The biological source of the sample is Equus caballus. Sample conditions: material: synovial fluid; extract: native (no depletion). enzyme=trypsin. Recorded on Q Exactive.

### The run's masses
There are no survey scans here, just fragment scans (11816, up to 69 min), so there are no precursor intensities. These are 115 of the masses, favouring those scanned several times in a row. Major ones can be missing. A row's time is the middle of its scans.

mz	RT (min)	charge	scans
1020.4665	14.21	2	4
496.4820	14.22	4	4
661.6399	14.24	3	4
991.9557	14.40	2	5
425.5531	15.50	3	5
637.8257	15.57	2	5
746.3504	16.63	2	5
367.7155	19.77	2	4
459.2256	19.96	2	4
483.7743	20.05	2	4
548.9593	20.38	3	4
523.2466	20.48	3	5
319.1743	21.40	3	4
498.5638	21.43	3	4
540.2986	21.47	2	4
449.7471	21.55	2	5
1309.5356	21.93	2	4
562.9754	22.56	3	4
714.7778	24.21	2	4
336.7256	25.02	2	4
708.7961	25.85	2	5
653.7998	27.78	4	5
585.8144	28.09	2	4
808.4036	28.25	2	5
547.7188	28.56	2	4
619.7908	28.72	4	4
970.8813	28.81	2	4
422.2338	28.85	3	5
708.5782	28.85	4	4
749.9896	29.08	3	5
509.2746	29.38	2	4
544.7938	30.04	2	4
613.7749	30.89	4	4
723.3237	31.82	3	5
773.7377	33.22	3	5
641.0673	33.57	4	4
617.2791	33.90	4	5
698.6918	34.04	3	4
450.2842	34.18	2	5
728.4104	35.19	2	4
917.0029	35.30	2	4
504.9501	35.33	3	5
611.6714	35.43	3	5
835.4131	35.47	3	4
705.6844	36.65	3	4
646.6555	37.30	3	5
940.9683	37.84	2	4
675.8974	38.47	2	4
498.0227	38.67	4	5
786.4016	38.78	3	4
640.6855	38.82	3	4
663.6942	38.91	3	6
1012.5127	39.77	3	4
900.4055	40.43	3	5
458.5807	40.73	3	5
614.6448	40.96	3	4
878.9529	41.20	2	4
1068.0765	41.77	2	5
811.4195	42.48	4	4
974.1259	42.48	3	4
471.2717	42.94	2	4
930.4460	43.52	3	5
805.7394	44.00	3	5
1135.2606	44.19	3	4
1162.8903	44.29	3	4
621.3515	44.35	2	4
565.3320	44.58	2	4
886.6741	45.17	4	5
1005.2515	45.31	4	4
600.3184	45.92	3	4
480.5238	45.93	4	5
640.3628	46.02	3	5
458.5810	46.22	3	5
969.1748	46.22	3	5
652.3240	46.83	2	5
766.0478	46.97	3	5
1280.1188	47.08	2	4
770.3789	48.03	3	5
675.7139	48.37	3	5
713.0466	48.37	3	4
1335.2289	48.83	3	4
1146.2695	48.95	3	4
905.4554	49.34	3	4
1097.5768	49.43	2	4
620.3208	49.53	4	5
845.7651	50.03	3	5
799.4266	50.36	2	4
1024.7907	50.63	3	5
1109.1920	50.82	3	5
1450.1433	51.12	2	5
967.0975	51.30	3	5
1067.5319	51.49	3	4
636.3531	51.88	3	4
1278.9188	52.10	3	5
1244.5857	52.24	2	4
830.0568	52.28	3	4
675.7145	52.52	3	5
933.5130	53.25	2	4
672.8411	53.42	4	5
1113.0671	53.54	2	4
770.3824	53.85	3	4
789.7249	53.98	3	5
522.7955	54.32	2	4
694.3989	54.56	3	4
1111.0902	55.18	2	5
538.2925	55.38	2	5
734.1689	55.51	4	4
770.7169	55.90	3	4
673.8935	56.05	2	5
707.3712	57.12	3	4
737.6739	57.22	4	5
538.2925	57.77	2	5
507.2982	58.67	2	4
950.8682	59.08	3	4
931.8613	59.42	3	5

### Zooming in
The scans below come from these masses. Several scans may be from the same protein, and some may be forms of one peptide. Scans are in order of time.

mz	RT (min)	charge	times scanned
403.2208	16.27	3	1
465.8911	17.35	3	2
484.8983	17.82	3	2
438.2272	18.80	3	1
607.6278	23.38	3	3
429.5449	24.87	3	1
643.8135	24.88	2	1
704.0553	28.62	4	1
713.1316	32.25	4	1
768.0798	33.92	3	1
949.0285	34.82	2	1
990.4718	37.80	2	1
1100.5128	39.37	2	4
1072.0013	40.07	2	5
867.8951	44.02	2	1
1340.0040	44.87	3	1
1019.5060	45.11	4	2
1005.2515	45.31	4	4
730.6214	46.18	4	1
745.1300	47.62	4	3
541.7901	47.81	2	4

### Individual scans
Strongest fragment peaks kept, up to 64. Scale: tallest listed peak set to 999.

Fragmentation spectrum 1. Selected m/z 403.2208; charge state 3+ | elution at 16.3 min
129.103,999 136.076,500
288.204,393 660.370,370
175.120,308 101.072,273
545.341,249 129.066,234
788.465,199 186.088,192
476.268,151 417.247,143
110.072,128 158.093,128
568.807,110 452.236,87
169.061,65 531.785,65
Fragment matches:
a2: 101.072
b2: 129.066
immonium Y: 136.076
y1-NH3: 158.093
y1: 175.120
int. GQ: 186.088
y2: 288.204
y3: 417.247
y7(2+): 476.268
y8-NH3(2+): 531.785
y4: 545.341
y9(2+): 568.807
y5: 660.370
y6: 788.465
Proposed peptide: AGQYKDKELR (0.98)

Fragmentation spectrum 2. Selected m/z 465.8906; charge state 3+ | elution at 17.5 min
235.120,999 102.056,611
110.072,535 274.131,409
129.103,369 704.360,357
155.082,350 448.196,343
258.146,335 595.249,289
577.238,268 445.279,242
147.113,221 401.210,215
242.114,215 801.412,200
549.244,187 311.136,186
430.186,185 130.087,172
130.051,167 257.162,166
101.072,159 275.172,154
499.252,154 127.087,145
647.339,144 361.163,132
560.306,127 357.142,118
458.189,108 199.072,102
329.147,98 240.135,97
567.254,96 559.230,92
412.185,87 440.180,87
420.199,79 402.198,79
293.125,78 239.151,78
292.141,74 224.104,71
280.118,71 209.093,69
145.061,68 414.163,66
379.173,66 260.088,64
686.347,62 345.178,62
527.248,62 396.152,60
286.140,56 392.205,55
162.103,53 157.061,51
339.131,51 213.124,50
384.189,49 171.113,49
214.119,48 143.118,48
Fragment matches:
immonium Q: 101.072
immonium E: 102.056
immonium H: 110.072
int. PG-CO: 127.087
y1-H2O: 129.103
y1-NH3: 130.087
int. GL-CO: 143.118
int. GS: 145.061
y1: 147.113
int. PG: 155.082
int. GL: 171.113
int. PGS-H2O: 224.104
b2: 235.120
int. PGS: 242.114
y2-H2O: 257.162
y2-NH3: 258.146
int. GSD: 260.088
b3-H2O: 274.131
y2: 275.172
int. DGL: 286.140
b3: 292.141
int. PGSS: 329.147
int. PGSD: 357.142
b4-H2O: 361.163
b4: 379.173
y8-H2O(2+): 392.205
y8(2+): 401.210
int. PGSDG: 414.163
y4: 445.279
b5-H2O: 448.196
int. PGSSE: 458.189
int. PGSDGL: 527.248
y5: 560.306
a6: 567.254
b6-H2O: 577.238
b6: 595.249
y6: 647.339
y7-H2O: 686.347
y7: 704.360
y8: 801.412
Proposed peptide: HPGSSEPGSDGLQK (0.99)

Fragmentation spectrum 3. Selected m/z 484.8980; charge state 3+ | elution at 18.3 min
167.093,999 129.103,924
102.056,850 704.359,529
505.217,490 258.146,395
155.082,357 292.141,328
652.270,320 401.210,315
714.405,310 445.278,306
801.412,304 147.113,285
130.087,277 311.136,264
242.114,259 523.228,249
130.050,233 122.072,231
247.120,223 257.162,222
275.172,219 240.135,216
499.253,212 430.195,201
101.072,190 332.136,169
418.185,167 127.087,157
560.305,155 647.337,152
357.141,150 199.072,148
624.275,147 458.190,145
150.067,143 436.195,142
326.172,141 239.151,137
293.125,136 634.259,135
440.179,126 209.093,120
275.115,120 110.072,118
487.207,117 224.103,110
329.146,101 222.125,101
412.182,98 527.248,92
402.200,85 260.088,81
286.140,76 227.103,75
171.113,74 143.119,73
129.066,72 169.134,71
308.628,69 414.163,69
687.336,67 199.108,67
Fragment matches:
immonium Q: 101.072
immonium E: 102.056
immonium H: 110.072
int. PG-CO: 127.087
y1-H2O: 129.103
y1-NH3: 130.087
int. GL-CO: 143.119
y1: 147.113
int. PG: 155.082
a1: 167.093
int. GL: 171.113
int. EP-CO: 199.108
int. EP-H2O: 209.093
int. PGS-H2O: 224.103
int. EP: 227.103
int. PGS: 242.114
y2-H2O: 257.162
y2-NH3: 258.146
int. GSD: 260.088
y2: 275.172
int. DGL: 286.140
b2: 292.141
int. PGSS: 329.146
int. PGSD: 357.141
y8(2+): 401.210
int. PGSDG: 414.163
b4-H2O: 418.185
b4: 436.195
y4: 445.278
int. PGSSE: 458.190
b5-H2O: 505.217
b5: 523.228
int. PGSDGL: 527.248
y5: 560.305
a6: 624.275
b6-H2O: 634.259
y6: 647.337
b6: 652.270
y7-NH3: 687.336
y7: 704.359
y8: 801.412
Proposed peptide: H[Carbamidomethyl]PGSSEPGSDGLQK (0.50); or [Carbamidomethyl]-HPGSSEPGSDGLQK (0.20)
These differ only in where the modification sits.

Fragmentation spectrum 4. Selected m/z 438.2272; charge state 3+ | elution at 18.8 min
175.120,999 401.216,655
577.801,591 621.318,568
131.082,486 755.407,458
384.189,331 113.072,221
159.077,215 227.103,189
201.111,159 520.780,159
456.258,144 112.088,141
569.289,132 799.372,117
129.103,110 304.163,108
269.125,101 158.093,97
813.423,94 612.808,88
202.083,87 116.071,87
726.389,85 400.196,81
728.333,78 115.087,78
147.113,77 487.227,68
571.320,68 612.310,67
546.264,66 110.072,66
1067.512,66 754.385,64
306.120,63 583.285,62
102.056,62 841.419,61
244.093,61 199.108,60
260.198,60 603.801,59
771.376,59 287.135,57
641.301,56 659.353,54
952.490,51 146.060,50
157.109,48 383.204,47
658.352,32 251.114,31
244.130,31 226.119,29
Fragment matches:
immonium E: 102.056
immonium R-NH3: 112.088
a2: 131.082
y1-H2O: 157.109
y1-NH3: 158.093
b2: 159.077
y1: 175.120
int. PE-CO: 199.108
y3(2+): 201.111
int. SN: 202.083
int. PE: 227.103
int. NE: 244.093
y2-NH3: 287.135
y2: 304.163
y3-H2O: 383.204
y3-NH3: 384.189
int. NER: 400.196
y3: 401.216
y8(2+): 456.258
int. SNER: 487.227
y9(2+): 520.780
y10-NH3(2+): 569.289
y5: 571.320
y10(2+): 577.801
y11-H2O(2+): 612.310
y11-NH3(2+): 612.808
y11(2+): 621.318
y6: 658.352
y7: 755.407
a8: 771.376
b8: 799.372
Proposed peptide: ASNERPSGIPER (0.99)

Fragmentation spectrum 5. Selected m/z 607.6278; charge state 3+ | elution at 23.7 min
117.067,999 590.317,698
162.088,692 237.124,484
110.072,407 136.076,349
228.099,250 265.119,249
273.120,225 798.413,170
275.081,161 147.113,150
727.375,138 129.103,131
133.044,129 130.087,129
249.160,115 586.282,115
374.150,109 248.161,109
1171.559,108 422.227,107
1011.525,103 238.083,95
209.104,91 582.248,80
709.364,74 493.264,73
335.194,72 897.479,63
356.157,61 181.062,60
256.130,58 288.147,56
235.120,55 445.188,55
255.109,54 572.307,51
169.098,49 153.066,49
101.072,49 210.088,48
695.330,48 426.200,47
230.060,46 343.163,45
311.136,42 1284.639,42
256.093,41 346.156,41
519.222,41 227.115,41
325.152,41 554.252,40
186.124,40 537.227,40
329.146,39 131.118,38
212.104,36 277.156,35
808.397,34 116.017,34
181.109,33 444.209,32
Fragment matches:
immonium Q: 101.072
immonium H: 110.072
a1: 117.067
y1-H2O: 129.103
y1-NH3: 130.087
immonium C(cam): 133.044
immonium Y: 136.076
y1: 147.113
int. PA: 169.098
int. AH-CO: 181.109
int. AH: 209.104
int. HP: 235.120
int. TY-CO: 237.124
y2: 248.161
int. YI-CO: 249.160
b2-H2O: 255.109
b2-NH3: 256.093
int. PAS: 256.130
int. TY: 265.119
b2: 273.120
int. C[Carbamidomethyl]N: 275.081
int. YI: 277.156
y3: 335.194
int. PASS: 343.163
b3-H2O: 356.157
int. C[Carbamidomethyl]NV: 374.150
y4: 422.227
int. PASST: 444.209
int. C[Carbamidomethyl]NVA: 445.188
y5: 493.264
b4-H2O: 519.222
b4: 537.227
y6-H2O: 572.307
y11(2+): 586.282
y6: 590.317
y7-H2O: 709.364
y7: 727.375
y8: 798.413
y9: 897.479
y10: 1011.525
y11: 1171.559
y12: 1284.639
Proposed peptide: [Carbamidomethyl]-SQTYIC[Carbamidomethyl]NVAHPASSTK (0.70)

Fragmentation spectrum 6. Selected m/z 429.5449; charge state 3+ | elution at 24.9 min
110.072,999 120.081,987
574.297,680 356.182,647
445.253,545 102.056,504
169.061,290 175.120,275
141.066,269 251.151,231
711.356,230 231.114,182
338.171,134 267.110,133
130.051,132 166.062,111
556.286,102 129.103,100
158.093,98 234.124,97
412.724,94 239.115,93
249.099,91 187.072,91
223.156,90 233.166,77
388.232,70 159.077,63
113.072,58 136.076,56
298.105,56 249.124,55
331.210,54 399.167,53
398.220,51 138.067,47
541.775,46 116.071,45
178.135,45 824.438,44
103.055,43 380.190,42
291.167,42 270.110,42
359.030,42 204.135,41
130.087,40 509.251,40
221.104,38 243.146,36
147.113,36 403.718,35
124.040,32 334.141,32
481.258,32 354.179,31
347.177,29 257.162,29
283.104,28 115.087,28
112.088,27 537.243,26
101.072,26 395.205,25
Fragment matches:
a1: 102.056
immonium H: 110.072
immonium R-NH3: 112.088
immonium F: 120.081
y1-NH3: 158.093
a2: 159.077
b2-H2O: 169.061
y1: 175.120
b2: 187.072
int. LH-CO: 223.156
int. HE-CO: 239.115
int. HE-H2O: 249.099
int. LH: 251.151
y2-NH3: 257.162
int. HE: 267.110
b3-H2O: 298.105
y3: 331.210
int. GEF: 334.141
y7-H2O(2+): 347.177
y7(2+): 356.182
y4: 388.232
int. FLH: 398.220
y8-H2O(2+): 403.718
y8(2+): 412.724
y5: 445.253
y10-H2O(2+): 541.775
y6-H2O: 556.286
y6: 574.297
y7: 711.356
y8: 824.438
Proposed peptide: EGEFLHEGGGVR (0.99)

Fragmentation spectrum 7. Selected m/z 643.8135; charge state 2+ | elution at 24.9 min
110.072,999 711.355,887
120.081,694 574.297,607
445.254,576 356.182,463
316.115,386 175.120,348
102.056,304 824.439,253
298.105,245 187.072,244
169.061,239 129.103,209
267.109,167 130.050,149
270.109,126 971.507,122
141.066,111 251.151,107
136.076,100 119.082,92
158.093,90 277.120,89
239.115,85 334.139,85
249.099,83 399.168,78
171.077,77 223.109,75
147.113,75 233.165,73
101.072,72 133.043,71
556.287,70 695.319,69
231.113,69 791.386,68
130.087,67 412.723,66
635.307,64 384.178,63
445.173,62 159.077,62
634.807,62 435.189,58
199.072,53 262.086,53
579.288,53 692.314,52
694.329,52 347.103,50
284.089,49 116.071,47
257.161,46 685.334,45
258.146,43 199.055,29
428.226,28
The same neutral mass as scan 6, in a different charge state and at about the same time. The peaks in common include scan 6's b2, y1, y5, y6, y7, y7(2+), y8 and y8(2+).
Fragment matches:
a1: 102.056
immonium H: 110.072
immonium F: 120.081
y1-NH3: 158.093
a2: 159.077
b2-H2O: 169.061
y1: 175.120
b2: 187.072
int. HE-CO: 239.115
int. HE-H2O: 249.099
int. LH: 251.151
y2-NH3: 257.161
int. HE: 267.109
int. EF: 277.120
b3-H2O: 298.105
b3: 316.115
int. GEF: 334.139
y7(2+): 356.182
y8(2+): 412.723
y5-NH3: 428.226
b4-H2O: 445.173
y5: 445.254
y6-H2O: 556.287
y6: 574.297
y11(2+): 579.288
precursor-H2O(2+): 634.807
precursor-H2O(2+) isotope: 635.307
y7-NH3: 694.329
b6-H2O: 695.319
y7: 711.355
y8: 824.439
y9: 971.507
Proposed peptide: EGEFLHEGGGVR (0.99)

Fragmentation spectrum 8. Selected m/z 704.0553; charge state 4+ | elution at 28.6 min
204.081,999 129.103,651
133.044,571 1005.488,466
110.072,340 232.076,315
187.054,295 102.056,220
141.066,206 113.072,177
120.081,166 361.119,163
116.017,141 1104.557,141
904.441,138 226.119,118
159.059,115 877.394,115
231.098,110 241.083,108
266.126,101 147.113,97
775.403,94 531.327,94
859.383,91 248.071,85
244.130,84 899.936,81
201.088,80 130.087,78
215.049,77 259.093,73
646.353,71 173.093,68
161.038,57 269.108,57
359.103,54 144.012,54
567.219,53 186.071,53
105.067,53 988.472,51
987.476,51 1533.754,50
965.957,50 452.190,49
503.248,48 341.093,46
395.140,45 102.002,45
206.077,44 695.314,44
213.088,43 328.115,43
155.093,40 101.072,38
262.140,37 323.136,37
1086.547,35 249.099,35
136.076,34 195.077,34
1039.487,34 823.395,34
Fragment matches:
immonium Q: 101.072
immonium E: 102.056
immonium H: 110.072
immonium F: 120.081
y1-H2O: 129.103
y1-NH3: 130.087
a1: 133.044
y1: 147.113
int. AE-CO: 173.093
int. AE: 201.088
a2: 204.081
int. TE-H2O: 213.088
int. TE: 231.098
b2: 232.076
int. EE-H2O: 241.083
y2-H2O: 244.130
int. SC[Carbamidomethyl]: 248.071
int. EE: 259.093
y2: 262.140
int. HQ: 266.126
int. MH: 269.108
b3: 361.119
int. SC[Carbamidomethyl]F: 395.140
int. HQAD: 452.190
y8(2+): 503.248
y4: 531.327
y5: 646.353
y6: 775.403
y15(2+): 899.936
y7: 904.441
y8-H2O: 987.476
y8-H2O isotope: 988.472
y8: 1005.488
y9-H2O: 1086.547
y9: 1104.557
y13: 1533.754
Proposed peptide: C[Carbamidomethyl]AEESC[Carbamidomethyl]FMHQADDKVTEEDRLDK (0.99)

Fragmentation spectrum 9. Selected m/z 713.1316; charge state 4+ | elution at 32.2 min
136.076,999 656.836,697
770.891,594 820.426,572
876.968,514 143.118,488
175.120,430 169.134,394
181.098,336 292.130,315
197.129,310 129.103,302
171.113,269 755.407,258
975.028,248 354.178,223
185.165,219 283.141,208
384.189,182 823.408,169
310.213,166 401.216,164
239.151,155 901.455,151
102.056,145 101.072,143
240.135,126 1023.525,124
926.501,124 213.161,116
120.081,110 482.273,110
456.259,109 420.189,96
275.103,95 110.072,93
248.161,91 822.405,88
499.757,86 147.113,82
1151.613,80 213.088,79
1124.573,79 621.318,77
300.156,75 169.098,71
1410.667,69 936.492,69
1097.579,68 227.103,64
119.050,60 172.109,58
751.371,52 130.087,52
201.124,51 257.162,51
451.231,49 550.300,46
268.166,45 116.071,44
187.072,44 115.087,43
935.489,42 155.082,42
Relative to scan 4, this peptide measures about 1536.84 Da heavier. The peaks in common include scan 4's y1, y3, y7, y8(2+) and y11(2+).
Fragment matches:
immonium Q: 101.072
immonium E: 102.056
immonium Y: 136.076
int. GI-CO: 143.118
int. PG: 155.082
int. AP: 169.098
int. PV-CO: 169.134
int. GI: 171.113
y1: 175.120
int. VL-CO: 185.165
int. DA: 187.072
int. PV: 197.129
int. VL: 213.161
int. PE: 227.103
int. QK: 257.162
int. APV: 268.166
b2-NH3: 275.103
int. PGQ: 283.141
b2: 292.130
int. IDA: 300.156
int. PVL: 310.213
int. PGQA: 354.178
y3-NH3: 384.189
y3: 401.216
b3: 420.189
b8(2+): 451.231
y8(2+): 456.259
int. QQKP: 482.273
b9(2+): 499.757
int. PGQAPV: 550.300
y11(2+): 621.318
y12(2+): 656.836
y7: 755.407
y14(2+): 770.891
y15(2+): 820.426
y16(2+): 876.968
b8: 901.455
y17(2+): 926.501
y18(2+): 975.028
y9-NH3: 1023.525
b10: 1097.579
y22(2+): 1151.613
y13-NH3: 1410.667
Proposed peptide: YQQKPGQAPVLVIDASNERPSGIPER (0.99)

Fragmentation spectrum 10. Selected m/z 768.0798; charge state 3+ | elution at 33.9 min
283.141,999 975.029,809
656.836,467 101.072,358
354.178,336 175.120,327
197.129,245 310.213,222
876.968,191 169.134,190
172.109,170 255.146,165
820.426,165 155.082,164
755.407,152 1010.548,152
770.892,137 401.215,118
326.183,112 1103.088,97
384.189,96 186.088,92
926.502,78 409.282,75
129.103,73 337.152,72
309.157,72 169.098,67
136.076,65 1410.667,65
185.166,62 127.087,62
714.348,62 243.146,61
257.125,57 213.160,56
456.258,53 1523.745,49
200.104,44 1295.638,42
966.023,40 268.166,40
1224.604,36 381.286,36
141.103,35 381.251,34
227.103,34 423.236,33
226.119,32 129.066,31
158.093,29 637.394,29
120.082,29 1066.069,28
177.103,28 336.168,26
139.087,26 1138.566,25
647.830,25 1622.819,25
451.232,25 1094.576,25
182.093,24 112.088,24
Relative to scan 9, this peptide measures about 547.28 Da lighter. Recurring here: that scan's y7, y8(2+), y12(2+), y14(2+), y15(2+), y16(2+), y17(2+) and y18(2+). Shifted by that mass: that scan's b8 to 354.178 (b4 here).
Fragment matches:
immonium Q: 101.072
immonium R-NH3: 112.088
a2: 127.087
int. AP-CO: 141.103
b2: 155.082
y1-NH3: 158.093
int. AP: 169.098
int. PV-CO: 169.134
int. QA-CO: 172.109
y1: 175.120
int. VL-CO: 185.166
int. GQ: 186.088
int. PV: 197.129
int. QA: 200.104
int. VL: 213.160
int. PE: 227.103
a3: 255.146
int. GQA: 257.125
int. APV: 268.166
b3: 283.141
int. PVL: 310.213
a4: 326.183
b4-H2O: 336.168
b4-NH3: 337.152
b4: 354.178
int. APVL: 381.251
y3-NH3: 384.189
y3: 401.215
int. PVLV: 409.282
a5: 423.236
b5: 451.232
y8(2+): 456.258
int. PVLVID: 637.394
y12-H2O(2+): 647.830
y12(2+): 656.836
y13(2+): 714.348
y7: 755.407
y14(2+): 770.892
y15(2+): 820.426
y16(2+): 876.968
y17(2+): 926.502
y18-H2O(2+): 966.023
y18(2+): 975.029
y19(2+): 1010.548
y20-NH3(2+): 1066.069
y21-NH3(2+): 1094.576
y21(2+): 1103.088
y11-NH3: 1224.604
y12-NH3: 1295.638
y13-NH3: 1410.667
y14-NH3: 1523.745
y15-NH3: 1622.819
Proposed peptide: PGQAPVLVIDASNERPSGIPER (0.99)

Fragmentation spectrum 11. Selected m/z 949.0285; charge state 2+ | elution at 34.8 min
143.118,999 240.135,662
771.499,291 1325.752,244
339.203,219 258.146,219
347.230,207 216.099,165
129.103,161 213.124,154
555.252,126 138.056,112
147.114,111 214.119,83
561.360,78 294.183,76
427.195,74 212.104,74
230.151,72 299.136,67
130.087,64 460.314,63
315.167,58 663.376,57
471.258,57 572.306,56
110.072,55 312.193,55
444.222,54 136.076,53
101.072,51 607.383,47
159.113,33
Fragment matches:
immonium Q: 101.072
y1-H2O: 129.103
y1-NH3: 130.087
a1: 143.118
y1: 147.114
int. PN: 212.104
int. VN: 214.119
int. NT: 216.099
a2: 230.151
b2-H2O: 240.135
b2: 258.146
int. PLT-H2O: 294.183
int. PNS: 299.136
int. PLT: 312.193
int. VNT: 315.167
b3-H2O: 339.203
y3: 347.230
int. NTPN: 427.195
y4: 460.314
b4: 471.258
int. PNSQQ: 555.252
y5: 561.360
b5: 572.306
y12(2+): 663.376
y7: 771.499
y12: 1325.752
Proposed peptide: [Carbamidomethyl]-LSVNTPNSQQPLTITVK (0.70)

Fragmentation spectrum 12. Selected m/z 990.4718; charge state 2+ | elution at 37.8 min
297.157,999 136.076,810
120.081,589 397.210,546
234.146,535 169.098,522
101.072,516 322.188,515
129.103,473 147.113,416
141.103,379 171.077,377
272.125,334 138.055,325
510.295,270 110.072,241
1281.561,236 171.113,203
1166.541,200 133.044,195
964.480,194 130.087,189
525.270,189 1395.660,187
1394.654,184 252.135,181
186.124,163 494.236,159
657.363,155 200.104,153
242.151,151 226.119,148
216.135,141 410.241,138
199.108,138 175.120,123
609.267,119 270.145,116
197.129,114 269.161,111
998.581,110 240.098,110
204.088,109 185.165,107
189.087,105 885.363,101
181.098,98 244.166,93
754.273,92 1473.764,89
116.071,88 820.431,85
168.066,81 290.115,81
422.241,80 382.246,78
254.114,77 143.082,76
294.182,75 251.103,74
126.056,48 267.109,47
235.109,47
Fragment matches:
immonium Q: 101.072
immonium F: 120.081
y1-H2O: 129.103
y1-NH3: 130.087
immonium Y: 136.076
y1: 147.113
b2-H2O: 171.077
b2: 189.087
y2-H2O: 216.135
y2: 234.146
int. TPA-H2O: 252.135
int. TPA: 270.145
b3-H2O: 272.125
int. PAQ: 297.157
y3: 397.210
int. PAQL: 410.241
y4: 510.295
int. PAQLD: 525.270
y5: 657.363
y6: 820.431
y8: 964.480
y10: 1166.541
y11: 1281.561
y12: 1394.654
y12 isotope: 1395.660
Proposed peptide: STTPAQLDSDGSYFLYSK (0.99)

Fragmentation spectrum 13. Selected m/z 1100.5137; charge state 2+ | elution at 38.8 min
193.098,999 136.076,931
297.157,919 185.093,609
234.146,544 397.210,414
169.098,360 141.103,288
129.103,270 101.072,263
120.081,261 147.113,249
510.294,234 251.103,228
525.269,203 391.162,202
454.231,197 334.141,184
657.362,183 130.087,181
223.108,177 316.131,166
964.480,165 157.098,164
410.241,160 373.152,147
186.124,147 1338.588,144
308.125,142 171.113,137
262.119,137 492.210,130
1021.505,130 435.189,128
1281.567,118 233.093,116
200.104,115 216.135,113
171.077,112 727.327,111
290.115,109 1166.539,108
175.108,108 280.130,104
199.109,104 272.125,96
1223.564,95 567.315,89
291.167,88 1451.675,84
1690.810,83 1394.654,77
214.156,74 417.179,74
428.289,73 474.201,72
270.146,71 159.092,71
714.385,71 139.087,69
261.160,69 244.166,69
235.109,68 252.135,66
Against scan 12, the neutral mass is about 220.08 Da heavier. Recurring here: scan 12's y2, y3, y4, y5, y8, y10, y11 and y12.
Fragment matches:
immonium Q: 101.072
immonium F: 120.081
y1-H2O: 129.103
y1-NH3: 130.087
immonium Y: 136.076
int. PA-CO: 141.103
y1: 147.113
int. PA: 169.098
int. TP-CO: 171.113
a1: 193.098
int. TP: 199.109
int. AQ: 200.104
y2-H2O: 216.135
int. SY-CO: 223.108
int. SY-H2O: 233.093
y2: 234.146
int. SY: 251.103
int. TPA-H2O: 252.135
int. FL: 261.160
int. TPA: 270.146
a2: 280.130
b2-H2O: 290.115
int. PAQ: 297.157
b2: 308.125
b3-H2O: 391.162
y3: 397.210
int. PAQL: 410.241
b4-H2O: 492.210
y4: 510.294
int. PAQLD: 525.269
y5: 657.362
y8: 964.480
y10: 1166.539
y11: 1281.567
y12: 1394.654
y15: 1690.810
Proposed peptide: [Carbamidomethyl]-YSTTPAQLDSDGSYFLYSK (0.70)

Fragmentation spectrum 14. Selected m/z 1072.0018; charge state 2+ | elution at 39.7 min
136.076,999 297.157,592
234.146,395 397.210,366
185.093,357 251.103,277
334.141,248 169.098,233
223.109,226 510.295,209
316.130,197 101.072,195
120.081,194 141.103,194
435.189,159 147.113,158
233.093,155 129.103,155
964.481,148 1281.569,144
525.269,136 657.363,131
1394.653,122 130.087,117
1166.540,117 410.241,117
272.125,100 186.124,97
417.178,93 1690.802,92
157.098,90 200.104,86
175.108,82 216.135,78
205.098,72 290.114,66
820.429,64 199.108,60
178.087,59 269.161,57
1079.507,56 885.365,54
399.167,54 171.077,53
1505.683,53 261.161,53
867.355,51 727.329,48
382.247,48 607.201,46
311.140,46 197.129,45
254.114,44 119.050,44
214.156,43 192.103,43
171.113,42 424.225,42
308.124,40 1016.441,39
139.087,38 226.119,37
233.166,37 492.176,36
Compared with scan 12, the neutral mass is about 163.06 Da heavier. Recurring here: that scan's y3, y4, y5, y6, y8, y10, y11 and y12.
Fragment matches:
immonium Q: 101.072
immonium F: 120.081
y1-H2O: 129.103
y1-NH3: 130.087
immonium Y: 136.076
int. PA-CO: 141.103
y1: 147.113
int. PA: 169.098
int. TP-CO: 171.113
int. TP: 199.108
int. AQ: 200.104
y2-H2O: 216.135
a2: 223.109
b2-H2O: 233.093
int. FL-CO: 233.166
y2: 234.146
b2: 251.103
int. FL: 261.161
int. GSY-H2O: 290.114
int. PAQ: 297.157
int. GSY: 308.124
int. YF: 311.140
b3-H2O: 334.141
y3: 397.210
int. PAQL: 410.241
int. YFL: 424.225
b4-H2O: 435.189
y4: 510.295
int. PAQLD: 525.269
y5: 657.363
y6: 820.429
y8: 964.481
y9: 1079.507
y10: 1166.540
y11: 1281.569
y12: 1394.653
y13-NH3: 1505.683
y15: 1690.802
Proposed peptide: YSTTPAQLDSDGSYFLYSK (0.99)

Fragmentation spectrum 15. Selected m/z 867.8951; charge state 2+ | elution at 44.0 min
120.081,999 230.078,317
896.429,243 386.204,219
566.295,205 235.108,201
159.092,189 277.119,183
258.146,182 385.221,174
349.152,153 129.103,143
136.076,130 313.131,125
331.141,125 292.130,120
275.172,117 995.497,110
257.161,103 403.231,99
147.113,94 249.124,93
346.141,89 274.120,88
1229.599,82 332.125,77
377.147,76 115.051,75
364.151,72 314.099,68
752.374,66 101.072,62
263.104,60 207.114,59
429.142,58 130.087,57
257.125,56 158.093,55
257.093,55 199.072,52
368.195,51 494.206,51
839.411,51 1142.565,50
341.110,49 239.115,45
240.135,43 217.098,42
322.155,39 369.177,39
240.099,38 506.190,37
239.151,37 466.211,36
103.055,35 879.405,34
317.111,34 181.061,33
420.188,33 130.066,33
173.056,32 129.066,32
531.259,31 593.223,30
Fragment matches:
immonium Q: 101.072
b2: 115.051
immonium F: 120.081
y1-H2O: 129.103
y1-NH3: 130.087
immonium Y: 136.076
y1: 147.113
immonium W: 159.092
int. GD: 173.056
int. SF-CO: 207.114
int. SF-H2O: 217.098
b3: 230.078
int. SF: 235.108
int. FE-CO: 249.124
int. QQ: 257.125
y2-H2O: 257.161
y2-NH3: 258.146
int. DF: 263.104
int. SW: 274.120
y2: 275.172
int. FE: 277.119
int. YQ: 292.130
int. GSW-H2O: 313.131
int. GSW: 331.141
int. FES-H2O: 346.141
a4: 349.152
int. FES: 364.151
b4: 377.147
y3-H2O: 385.221
y3-NH3: 386.204
y3: 403.231
int. YQQ: 420.188
int. GSWY: 494.206
b5: 506.190
y4: 566.295
b6: 593.223
y5: 752.374
y6: 839.411
y7-NH3: 879.405
y7: 896.429
y8: 995.497
y9: 1142.565
y10: 1229.599
Proposed peptide: GGDFESFVGSWYQQK (0.99)

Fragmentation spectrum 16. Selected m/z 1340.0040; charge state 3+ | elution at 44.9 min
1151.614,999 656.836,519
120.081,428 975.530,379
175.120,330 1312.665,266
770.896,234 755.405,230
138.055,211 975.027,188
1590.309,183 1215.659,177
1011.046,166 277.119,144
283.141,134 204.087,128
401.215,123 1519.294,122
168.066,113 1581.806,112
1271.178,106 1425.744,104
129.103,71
Relative to scan 9, this peptide measures about 1168.49 Da heavier. The peaks in common include scan 9's y1, y3, y7, y12(2+), y14(2+), y18(2+) and y22(2+).
Fragment matches:
immonium F: 120.081
y1: 175.120
int. FE: 277.119
int. PGQ: 283.141
y3: 401.215
y12(2+): 656.836
y7: 755.405
y14(2+): 770.896
y18(2+): 975.027
y18(2+) isotope: 975.530
y22(2+): 1151.614
y23(2+): 1215.659
y24-NH3(2+): 1271.178
y12: 1312.665
y29-NH3(2+): 1581.806
y29(2+): 1590.309
Proposed peptide: GGDFESFVGSWYQQKPGQAPVLVIDASNERPSGIPER (0.90)

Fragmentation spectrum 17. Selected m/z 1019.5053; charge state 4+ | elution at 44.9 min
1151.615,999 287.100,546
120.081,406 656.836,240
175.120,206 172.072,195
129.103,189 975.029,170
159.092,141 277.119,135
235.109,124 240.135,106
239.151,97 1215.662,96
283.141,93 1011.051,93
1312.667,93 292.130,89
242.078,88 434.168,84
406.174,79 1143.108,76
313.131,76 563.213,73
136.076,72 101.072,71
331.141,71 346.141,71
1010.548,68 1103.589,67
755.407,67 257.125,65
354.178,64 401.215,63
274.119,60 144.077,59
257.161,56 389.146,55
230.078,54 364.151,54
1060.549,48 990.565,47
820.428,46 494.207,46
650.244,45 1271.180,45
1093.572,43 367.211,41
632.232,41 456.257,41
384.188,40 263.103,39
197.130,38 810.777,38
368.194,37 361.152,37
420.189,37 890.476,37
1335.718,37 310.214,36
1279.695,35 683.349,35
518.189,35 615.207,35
Compared with scan 16, this peptide measures about 57.00 Da heavier. Shared peaks include scan 16's y1, y3, y7, y12, y12(2+), y18(2+), y22(2+) and y23(2+).
Fragment matches:
immonium Q: 101.072
immonium F: 120.081
immonium Y: 136.076
a2: 144.077
immonium W: 159.092
b2: 172.072
y1: 175.120
int. PV: 197.130
int. SF: 235.109
int. QQ: 257.125
int. QK: 257.161
int. DF: 263.103
int. SW: 274.119
int. FE: 277.119
int. PGQ: 283.141
b3: 287.100
int. YQ: 292.130
int. PVL: 310.214
int. GSW-H2O: 313.131
int. GSW: 331.141
int. FES-H2O: 346.141
int. PGQA: 354.178
int. FES: 364.151
y3-NH3: 384.188
y3: 401.215
a4: 406.174
int. YQQ: 420.189
b4: 434.168
y8(2+): 456.257
int. GSWY: 494.207
b5: 563.213
b6-H2O: 632.232
b6: 650.244
y12(2+): 656.836
y7: 755.407
y23(3+): 810.777
y15(2+): 820.428
y18(2+): 975.029
y19(2+): 1010.548
y19(2+) isotope: 1011.051
y29(3+): 1060.549
y30(3+): 1093.572
y22-NH3(2+): 1143.108
y22(2+): 1151.615
y23(2+): 1215.662
y24-NH3(2+): 1271.180
y24(2+): 1279.695
y12: 1312.667
Proposed peptide: [Carbamidomethyl]-GGDFESFVGSWYQQKPGQAPVLVIDASNERPSGIPER (0.75)

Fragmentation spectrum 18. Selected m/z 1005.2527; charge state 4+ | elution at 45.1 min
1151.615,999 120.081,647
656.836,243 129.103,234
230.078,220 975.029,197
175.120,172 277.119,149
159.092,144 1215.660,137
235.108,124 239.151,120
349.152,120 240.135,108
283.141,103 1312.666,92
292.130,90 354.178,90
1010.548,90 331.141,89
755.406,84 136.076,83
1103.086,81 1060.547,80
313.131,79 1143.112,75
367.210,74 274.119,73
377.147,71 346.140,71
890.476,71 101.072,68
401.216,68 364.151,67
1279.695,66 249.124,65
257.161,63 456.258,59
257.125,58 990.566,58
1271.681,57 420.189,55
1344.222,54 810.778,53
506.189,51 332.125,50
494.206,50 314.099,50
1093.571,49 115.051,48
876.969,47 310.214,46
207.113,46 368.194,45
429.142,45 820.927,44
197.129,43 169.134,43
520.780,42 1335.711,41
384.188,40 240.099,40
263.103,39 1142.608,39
The same neutral mass as scan 16, at another charge and at about the same time. Recurring here: that scan's y1, y3, y7, y12, y12(2+), y18(2+), y22(2+) and y23(2+).
Fragment matches:
immonium Q: 101.072
b2: 115.051
immonium F: 120.081
immonium Y: 136.076
immonium W: 159.092
int. PV-CO: 169.134
y1: 175.120
int. PV: 197.129
int. SF-CO: 207.113
b3: 230.078
int. SF: 235.108
int. FE-CO: 249.124
int. QQ: 257.125
int. QK: 257.161
int. DF: 263.103
int. SW: 274.119
int. FE: 277.119
int. PGQ: 283.141
int. YQ: 292.130
int. PVL: 310.214
int. GSW-H2O: 313.131
int. GSW: 331.141
int. FES-H2O: 346.140
a4: 349.152
int. PGQA: 354.178
int. FES: 364.151
b4: 377.147
y3-NH3: 384.188
y3: 401.216
int. YQQ: 420.189
y8(2+): 456.258
int. GSWY: 494.206
b5: 506.189
y9(2+): 520.780
y12(2+): 656.836
y7: 755.406
y23(3+): 810.778
y16(2+): 876.969
y18(2+): 975.029
y19(2+): 1010.548
y29(3+): 1060.547
y30(3+): 1093.571
y21(2+): 1103.086
y22-NH3(2+): 1143.112
y22(2+): 1151.615
y23(2+): 1215.660
y24(2+): 1279.695
y12: 1312.666
Proposed peptide: GGDFESFVGSWYQQKPGQAPVLVIDASNERPSGIPER (0.99)

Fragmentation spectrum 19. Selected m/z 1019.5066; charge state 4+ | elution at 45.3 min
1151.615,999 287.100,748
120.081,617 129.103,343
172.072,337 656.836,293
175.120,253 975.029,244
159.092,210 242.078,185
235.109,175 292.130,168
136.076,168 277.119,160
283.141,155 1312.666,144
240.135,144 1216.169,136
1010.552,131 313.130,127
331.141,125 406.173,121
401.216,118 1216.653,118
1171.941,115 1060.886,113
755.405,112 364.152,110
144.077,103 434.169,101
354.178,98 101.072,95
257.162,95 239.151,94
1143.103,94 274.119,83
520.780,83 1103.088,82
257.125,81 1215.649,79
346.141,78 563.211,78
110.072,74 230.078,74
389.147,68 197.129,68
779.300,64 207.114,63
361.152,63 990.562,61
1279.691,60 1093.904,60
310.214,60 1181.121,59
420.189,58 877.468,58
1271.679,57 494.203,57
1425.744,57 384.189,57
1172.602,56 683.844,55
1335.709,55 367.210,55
Fragment matches:
immonium Q: 101.072
immonium F: 120.081
immonium Y: 136.076
a2: 144.077
immonium W: 159.092
b2: 172.072
y1: 175.120
int. PV: 197.129
int. SF-CO: 207.114
int. SF: 235.109
int. QQ: 257.125
int. QK: 257.162
int. SW: 274.119
int. FE: 277.119
int. PGQ: 283.141
b3: 287.100
int. YQ: 292.130
int. PVL: 310.214
int. GSW-H2O: 313.130
int. GSW: 331.141
int. FES-H2O: 346.141
int. PGQA: 354.178
int. FES: 364.152
y3-NH3: 384.189
y3: 401.216
a4: 406.173
int. YQQ: 420.189
b4: 434.169
int. GSWY: 494.203
y9(2+): 520.780
b5: 563.211
y12(2+): 656.836
y7: 755.405
b7-H2O: 779.300
y18(2+): 975.029
y19(2+): 1010.552
y21(2+): 1103.088
y22-NH3(2+): 1143.103
y22(2+): 1151.615
y24(2+): 1279.691
y12: 1312.666
Proposed peptide: [Carbamidomethyl]-GGDFESFVGSWYQQKPGQAPVLVIDASNERPSGIPER (0.40)

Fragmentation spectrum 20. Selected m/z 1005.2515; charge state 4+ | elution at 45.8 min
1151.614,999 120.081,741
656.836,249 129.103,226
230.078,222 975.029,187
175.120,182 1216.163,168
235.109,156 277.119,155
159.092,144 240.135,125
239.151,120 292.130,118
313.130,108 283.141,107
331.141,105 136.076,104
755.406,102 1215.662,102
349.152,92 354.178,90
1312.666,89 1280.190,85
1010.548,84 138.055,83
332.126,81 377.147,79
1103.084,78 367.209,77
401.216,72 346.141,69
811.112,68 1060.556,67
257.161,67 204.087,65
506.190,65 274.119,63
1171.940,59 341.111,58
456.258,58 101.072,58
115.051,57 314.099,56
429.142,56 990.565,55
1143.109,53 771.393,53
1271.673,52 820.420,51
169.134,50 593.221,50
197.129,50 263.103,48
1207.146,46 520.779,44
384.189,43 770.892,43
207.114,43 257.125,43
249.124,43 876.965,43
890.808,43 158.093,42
Same precursor as scan 18. The peaks in common include scan 18's y12(2+), y16(2+), y18(2+), y19(2+), y21(2+), y22(2+), y23(2+) and y29(3+).
Fragment matches:
immonium Q: 101.072
b2: 115.051
immonium F: 120.081
immonium Y: 136.076
y1-NH3: 158.093
immonium W: 159.092
int. PV-CO: 169.134
y1: 175.120
int. PV: 197.129
int. SF-CO: 207.114
b3: 230.078
int. SF: 235.109
int. FE-CO: 249.124
int. QQ: 257.125
int. QK: 257.161
int. DF: 263.103
int. SW: 274.119
int. FE: 277.119
int. PGQ: 283.141
int. YQ: 292.130
int. GSW-H2O: 313.130
int. GSW: 331.141
a4: 349.152
int. PGQA: 354.178
b4: 377.147
y3-NH3: 384.189
y3: 401.216
y8(2+): 456.258
b5: 506.190
y9(2+): 520.779
b6: 593.221
y12(2+): 656.836
y7: 755.406
y14(2+): 770.892
y14(2+) isotope: 771.393
y15(2+): 820.420
y16(2+): 876.965
y18(2+): 975.029
y19(2+): 1010.548
y29(3+): 1060.556
y21(2+): 1103.084
y22-NH3(2+): 1143.109
y22(2+): 1151.614
y23-NH3(2+): 1207.146
y23(2+): 1215.662
y23(2+) isotope: 1216.163
y12: 1312.666
Proposed peptide: GGDFESFVGSWYQQKPGQAPVLVIDASNERPSGIPER (0.99)

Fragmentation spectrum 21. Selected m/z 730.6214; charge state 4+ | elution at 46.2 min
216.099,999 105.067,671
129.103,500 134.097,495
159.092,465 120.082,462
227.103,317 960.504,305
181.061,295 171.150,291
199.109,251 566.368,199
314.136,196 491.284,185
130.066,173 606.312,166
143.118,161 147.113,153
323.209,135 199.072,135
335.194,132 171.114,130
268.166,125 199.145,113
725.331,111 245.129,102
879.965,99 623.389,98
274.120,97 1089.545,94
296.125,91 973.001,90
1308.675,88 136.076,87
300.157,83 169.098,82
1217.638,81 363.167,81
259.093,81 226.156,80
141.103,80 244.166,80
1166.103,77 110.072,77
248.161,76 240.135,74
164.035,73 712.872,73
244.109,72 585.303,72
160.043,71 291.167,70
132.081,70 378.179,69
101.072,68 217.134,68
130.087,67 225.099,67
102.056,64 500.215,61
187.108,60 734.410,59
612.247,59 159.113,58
Fragment matches:
immonium Q: 101.072
immonium E: 102.056
immonium F: 120.082
y1-H2O: 129.103
y1-NH3: 130.087
y1: 147.113
b2-NH3: 199.072
b2: 216.099
y2: 248.161
int. PES-H2O: 296.125
int. GIE: 300.157
int. PES: 314.136
y3: 335.194
b3: 363.167
y5: 491.284
int. PESW: 500.215
y6: 606.312
y7: 734.410
y16(2+): 879.965
y9: 960.504
y17(2+): 973.001
y10: 1089.545
y20(2+): 1166.103
y11: 1217.638
Proposed peptide: SQFPESWLWGIEELKEPEKN[Deamidated]GVSTK (0.99)

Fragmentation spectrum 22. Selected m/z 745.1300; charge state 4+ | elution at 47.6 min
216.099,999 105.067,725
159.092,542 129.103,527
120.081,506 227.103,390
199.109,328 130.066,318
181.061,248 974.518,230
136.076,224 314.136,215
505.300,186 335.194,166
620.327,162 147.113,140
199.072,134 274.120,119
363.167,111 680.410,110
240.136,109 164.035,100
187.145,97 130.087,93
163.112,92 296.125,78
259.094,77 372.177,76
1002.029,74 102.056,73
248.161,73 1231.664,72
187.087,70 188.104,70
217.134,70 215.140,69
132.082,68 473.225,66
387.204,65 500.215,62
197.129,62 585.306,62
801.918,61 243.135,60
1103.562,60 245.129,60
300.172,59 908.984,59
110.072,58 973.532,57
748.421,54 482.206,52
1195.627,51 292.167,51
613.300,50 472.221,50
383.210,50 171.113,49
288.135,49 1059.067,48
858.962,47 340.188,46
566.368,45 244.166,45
Fragment matches:
immonium E: 102.056
immonium F: 120.081
y1-H2O: 129.103
y1-NH3: 130.087
y1: 147.113
int. GI: 171.113
int. TI-CO: 187.145
a2: 188.104
int. TI-H2O: 197.129
b2-NH3: 199.072
int. PE-CO: 199.109
int. TI: 215.140
b2: 216.099
int. FP-CO: 217.134
int. PE: 227.103
int. IE: 243.135
int. FP: 245.129
y2: 248.161
int. EE: 259.094
int. SW: 274.120
int. WT: 288.135
int. PES-H2O: 296.125
int. WL: 300.172
int. PES: 314.136
y3: 335.194
b3: 363.167
int. IEE: 372.177
int. SWL: 387.204
int. TIEE: 473.225
int. PESW: 500.215
y5: 505.300
int. PESWL: 613.300
y6: 620.327
y7: 748.421
y14(2+): 801.918
y16(2+): 908.984
y9: 974.518
y17(2+): 1002.029
y10: 1103.562
y11: 1231.664
Proposed peptide: SQFPESWLWTIEELKEPEKN[Deamidated]GISTK (0.99)

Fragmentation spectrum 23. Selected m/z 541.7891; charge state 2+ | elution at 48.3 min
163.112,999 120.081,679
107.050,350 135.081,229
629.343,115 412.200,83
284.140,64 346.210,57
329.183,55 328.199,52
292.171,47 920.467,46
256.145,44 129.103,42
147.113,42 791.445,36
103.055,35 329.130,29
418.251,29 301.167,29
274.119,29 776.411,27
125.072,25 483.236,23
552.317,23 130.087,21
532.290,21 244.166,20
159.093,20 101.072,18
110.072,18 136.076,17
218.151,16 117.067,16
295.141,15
Fragment matches: no assignments
Proposed peptide: unidentified

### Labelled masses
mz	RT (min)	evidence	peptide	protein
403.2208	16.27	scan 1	AGQYKDKELR	Complement C3 (A0A9L0RG95)
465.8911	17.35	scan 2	HPGSSEPGSDGLQK	FGA
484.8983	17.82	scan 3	H[Carbamidomethyl]PGSSEPGSDGLQK (only a guess)	FGA, if the peptide is right
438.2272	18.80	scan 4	ASNERPSGIPER	IGL
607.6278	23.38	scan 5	[Carbamidomethyl]-SQTYIC[Carbamidomethyl]NVAHPASSTK (uncertain)	IGHM, if the peptide is right
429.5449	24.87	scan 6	EGEFLHEGGGVR	FGA
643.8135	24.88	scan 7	EGEFLHEGGGVR	FGA
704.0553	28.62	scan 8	C[Carbamidomethyl]AEESC[Carbamidomethyl]FMHQADDKVTEEDRLDK	Complement C3 (A0A9L0RG95)
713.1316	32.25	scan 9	YQQKPGQAPVLVIDASNERPSGIPER	IGL
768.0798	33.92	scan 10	PGQAPVLVIDASNERPSGIPER	IGL
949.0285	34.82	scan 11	[Carbamidomethyl]-LSVNTPNSQQPLTITVK (uncertain)	a variant or close relative of Complement C3 (A0A9L0RG95), if the peptide is right
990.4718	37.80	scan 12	STTPAQLDSDGSYFLYSK	IGHM
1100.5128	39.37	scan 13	[Carbamidomethyl]-YSTTPAQLDSDGSYFLYSK (uncertain)	IGHM, if the peptide is right
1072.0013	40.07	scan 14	YSTTPAQLDSDGSYFLYSK	IGHM
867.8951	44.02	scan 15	GGDFESFVGSWYQQK	IGL
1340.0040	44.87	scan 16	GGDFESFVGSWYQQKPGQAPVLVIDASNERPSGIPER	IGL
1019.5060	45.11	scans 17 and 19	[Carbamidomethyl]-GGDFESFVGSWYQQKPGQAPVLVIDASNERPSGIPER (uncertain)	IGL, if the peptide is right
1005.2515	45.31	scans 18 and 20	GGDFESFVGSWYQQKPGQAPVLVIDASNERPSGIPER	IGL
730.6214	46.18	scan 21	SQFPESWLWGIEELKEPEKN[Deamidated]GVSTK	a variant or close relative of Complement C3 (A0A9L0RG95)
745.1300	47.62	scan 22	SQFPESWLWTIEELKEPEKN[Deamidated]GISTK	Complement C3 (A0A9L0RG95)
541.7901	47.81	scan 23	not assigned	-

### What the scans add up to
- Scans 1, 8, 21 and 22: 4 peptides of Complement C3 (C3, A0A9L0RG95) or of its close relatives. Scan 11 may belong here too.
- Scans 2, 6 and 7: 2 peptides of Fibrinogen alpha chain (FGA, A0A3Q2HTG2). These scans cover residues 21-32 and 451-464 of its 733 residues. Scan 3 may belong here too.
- Scans 4, 9, 10, 15, 16, 18 and 20: 5 peptides of Immmunoglobulin lambda light chain variable region (IGL, A0A0A1E993). These scans cover residues 43-79 of its 222 residues. Scans 17 and 19 may belong here too.
- Scans 12 and 14: 2 peptides of Immunoglobulin heavy constant mu (IGHM, A0A5F5PLA4). These scans cover residues 400-418 of its 525 residues. Scans 5 and 13 may belong here too.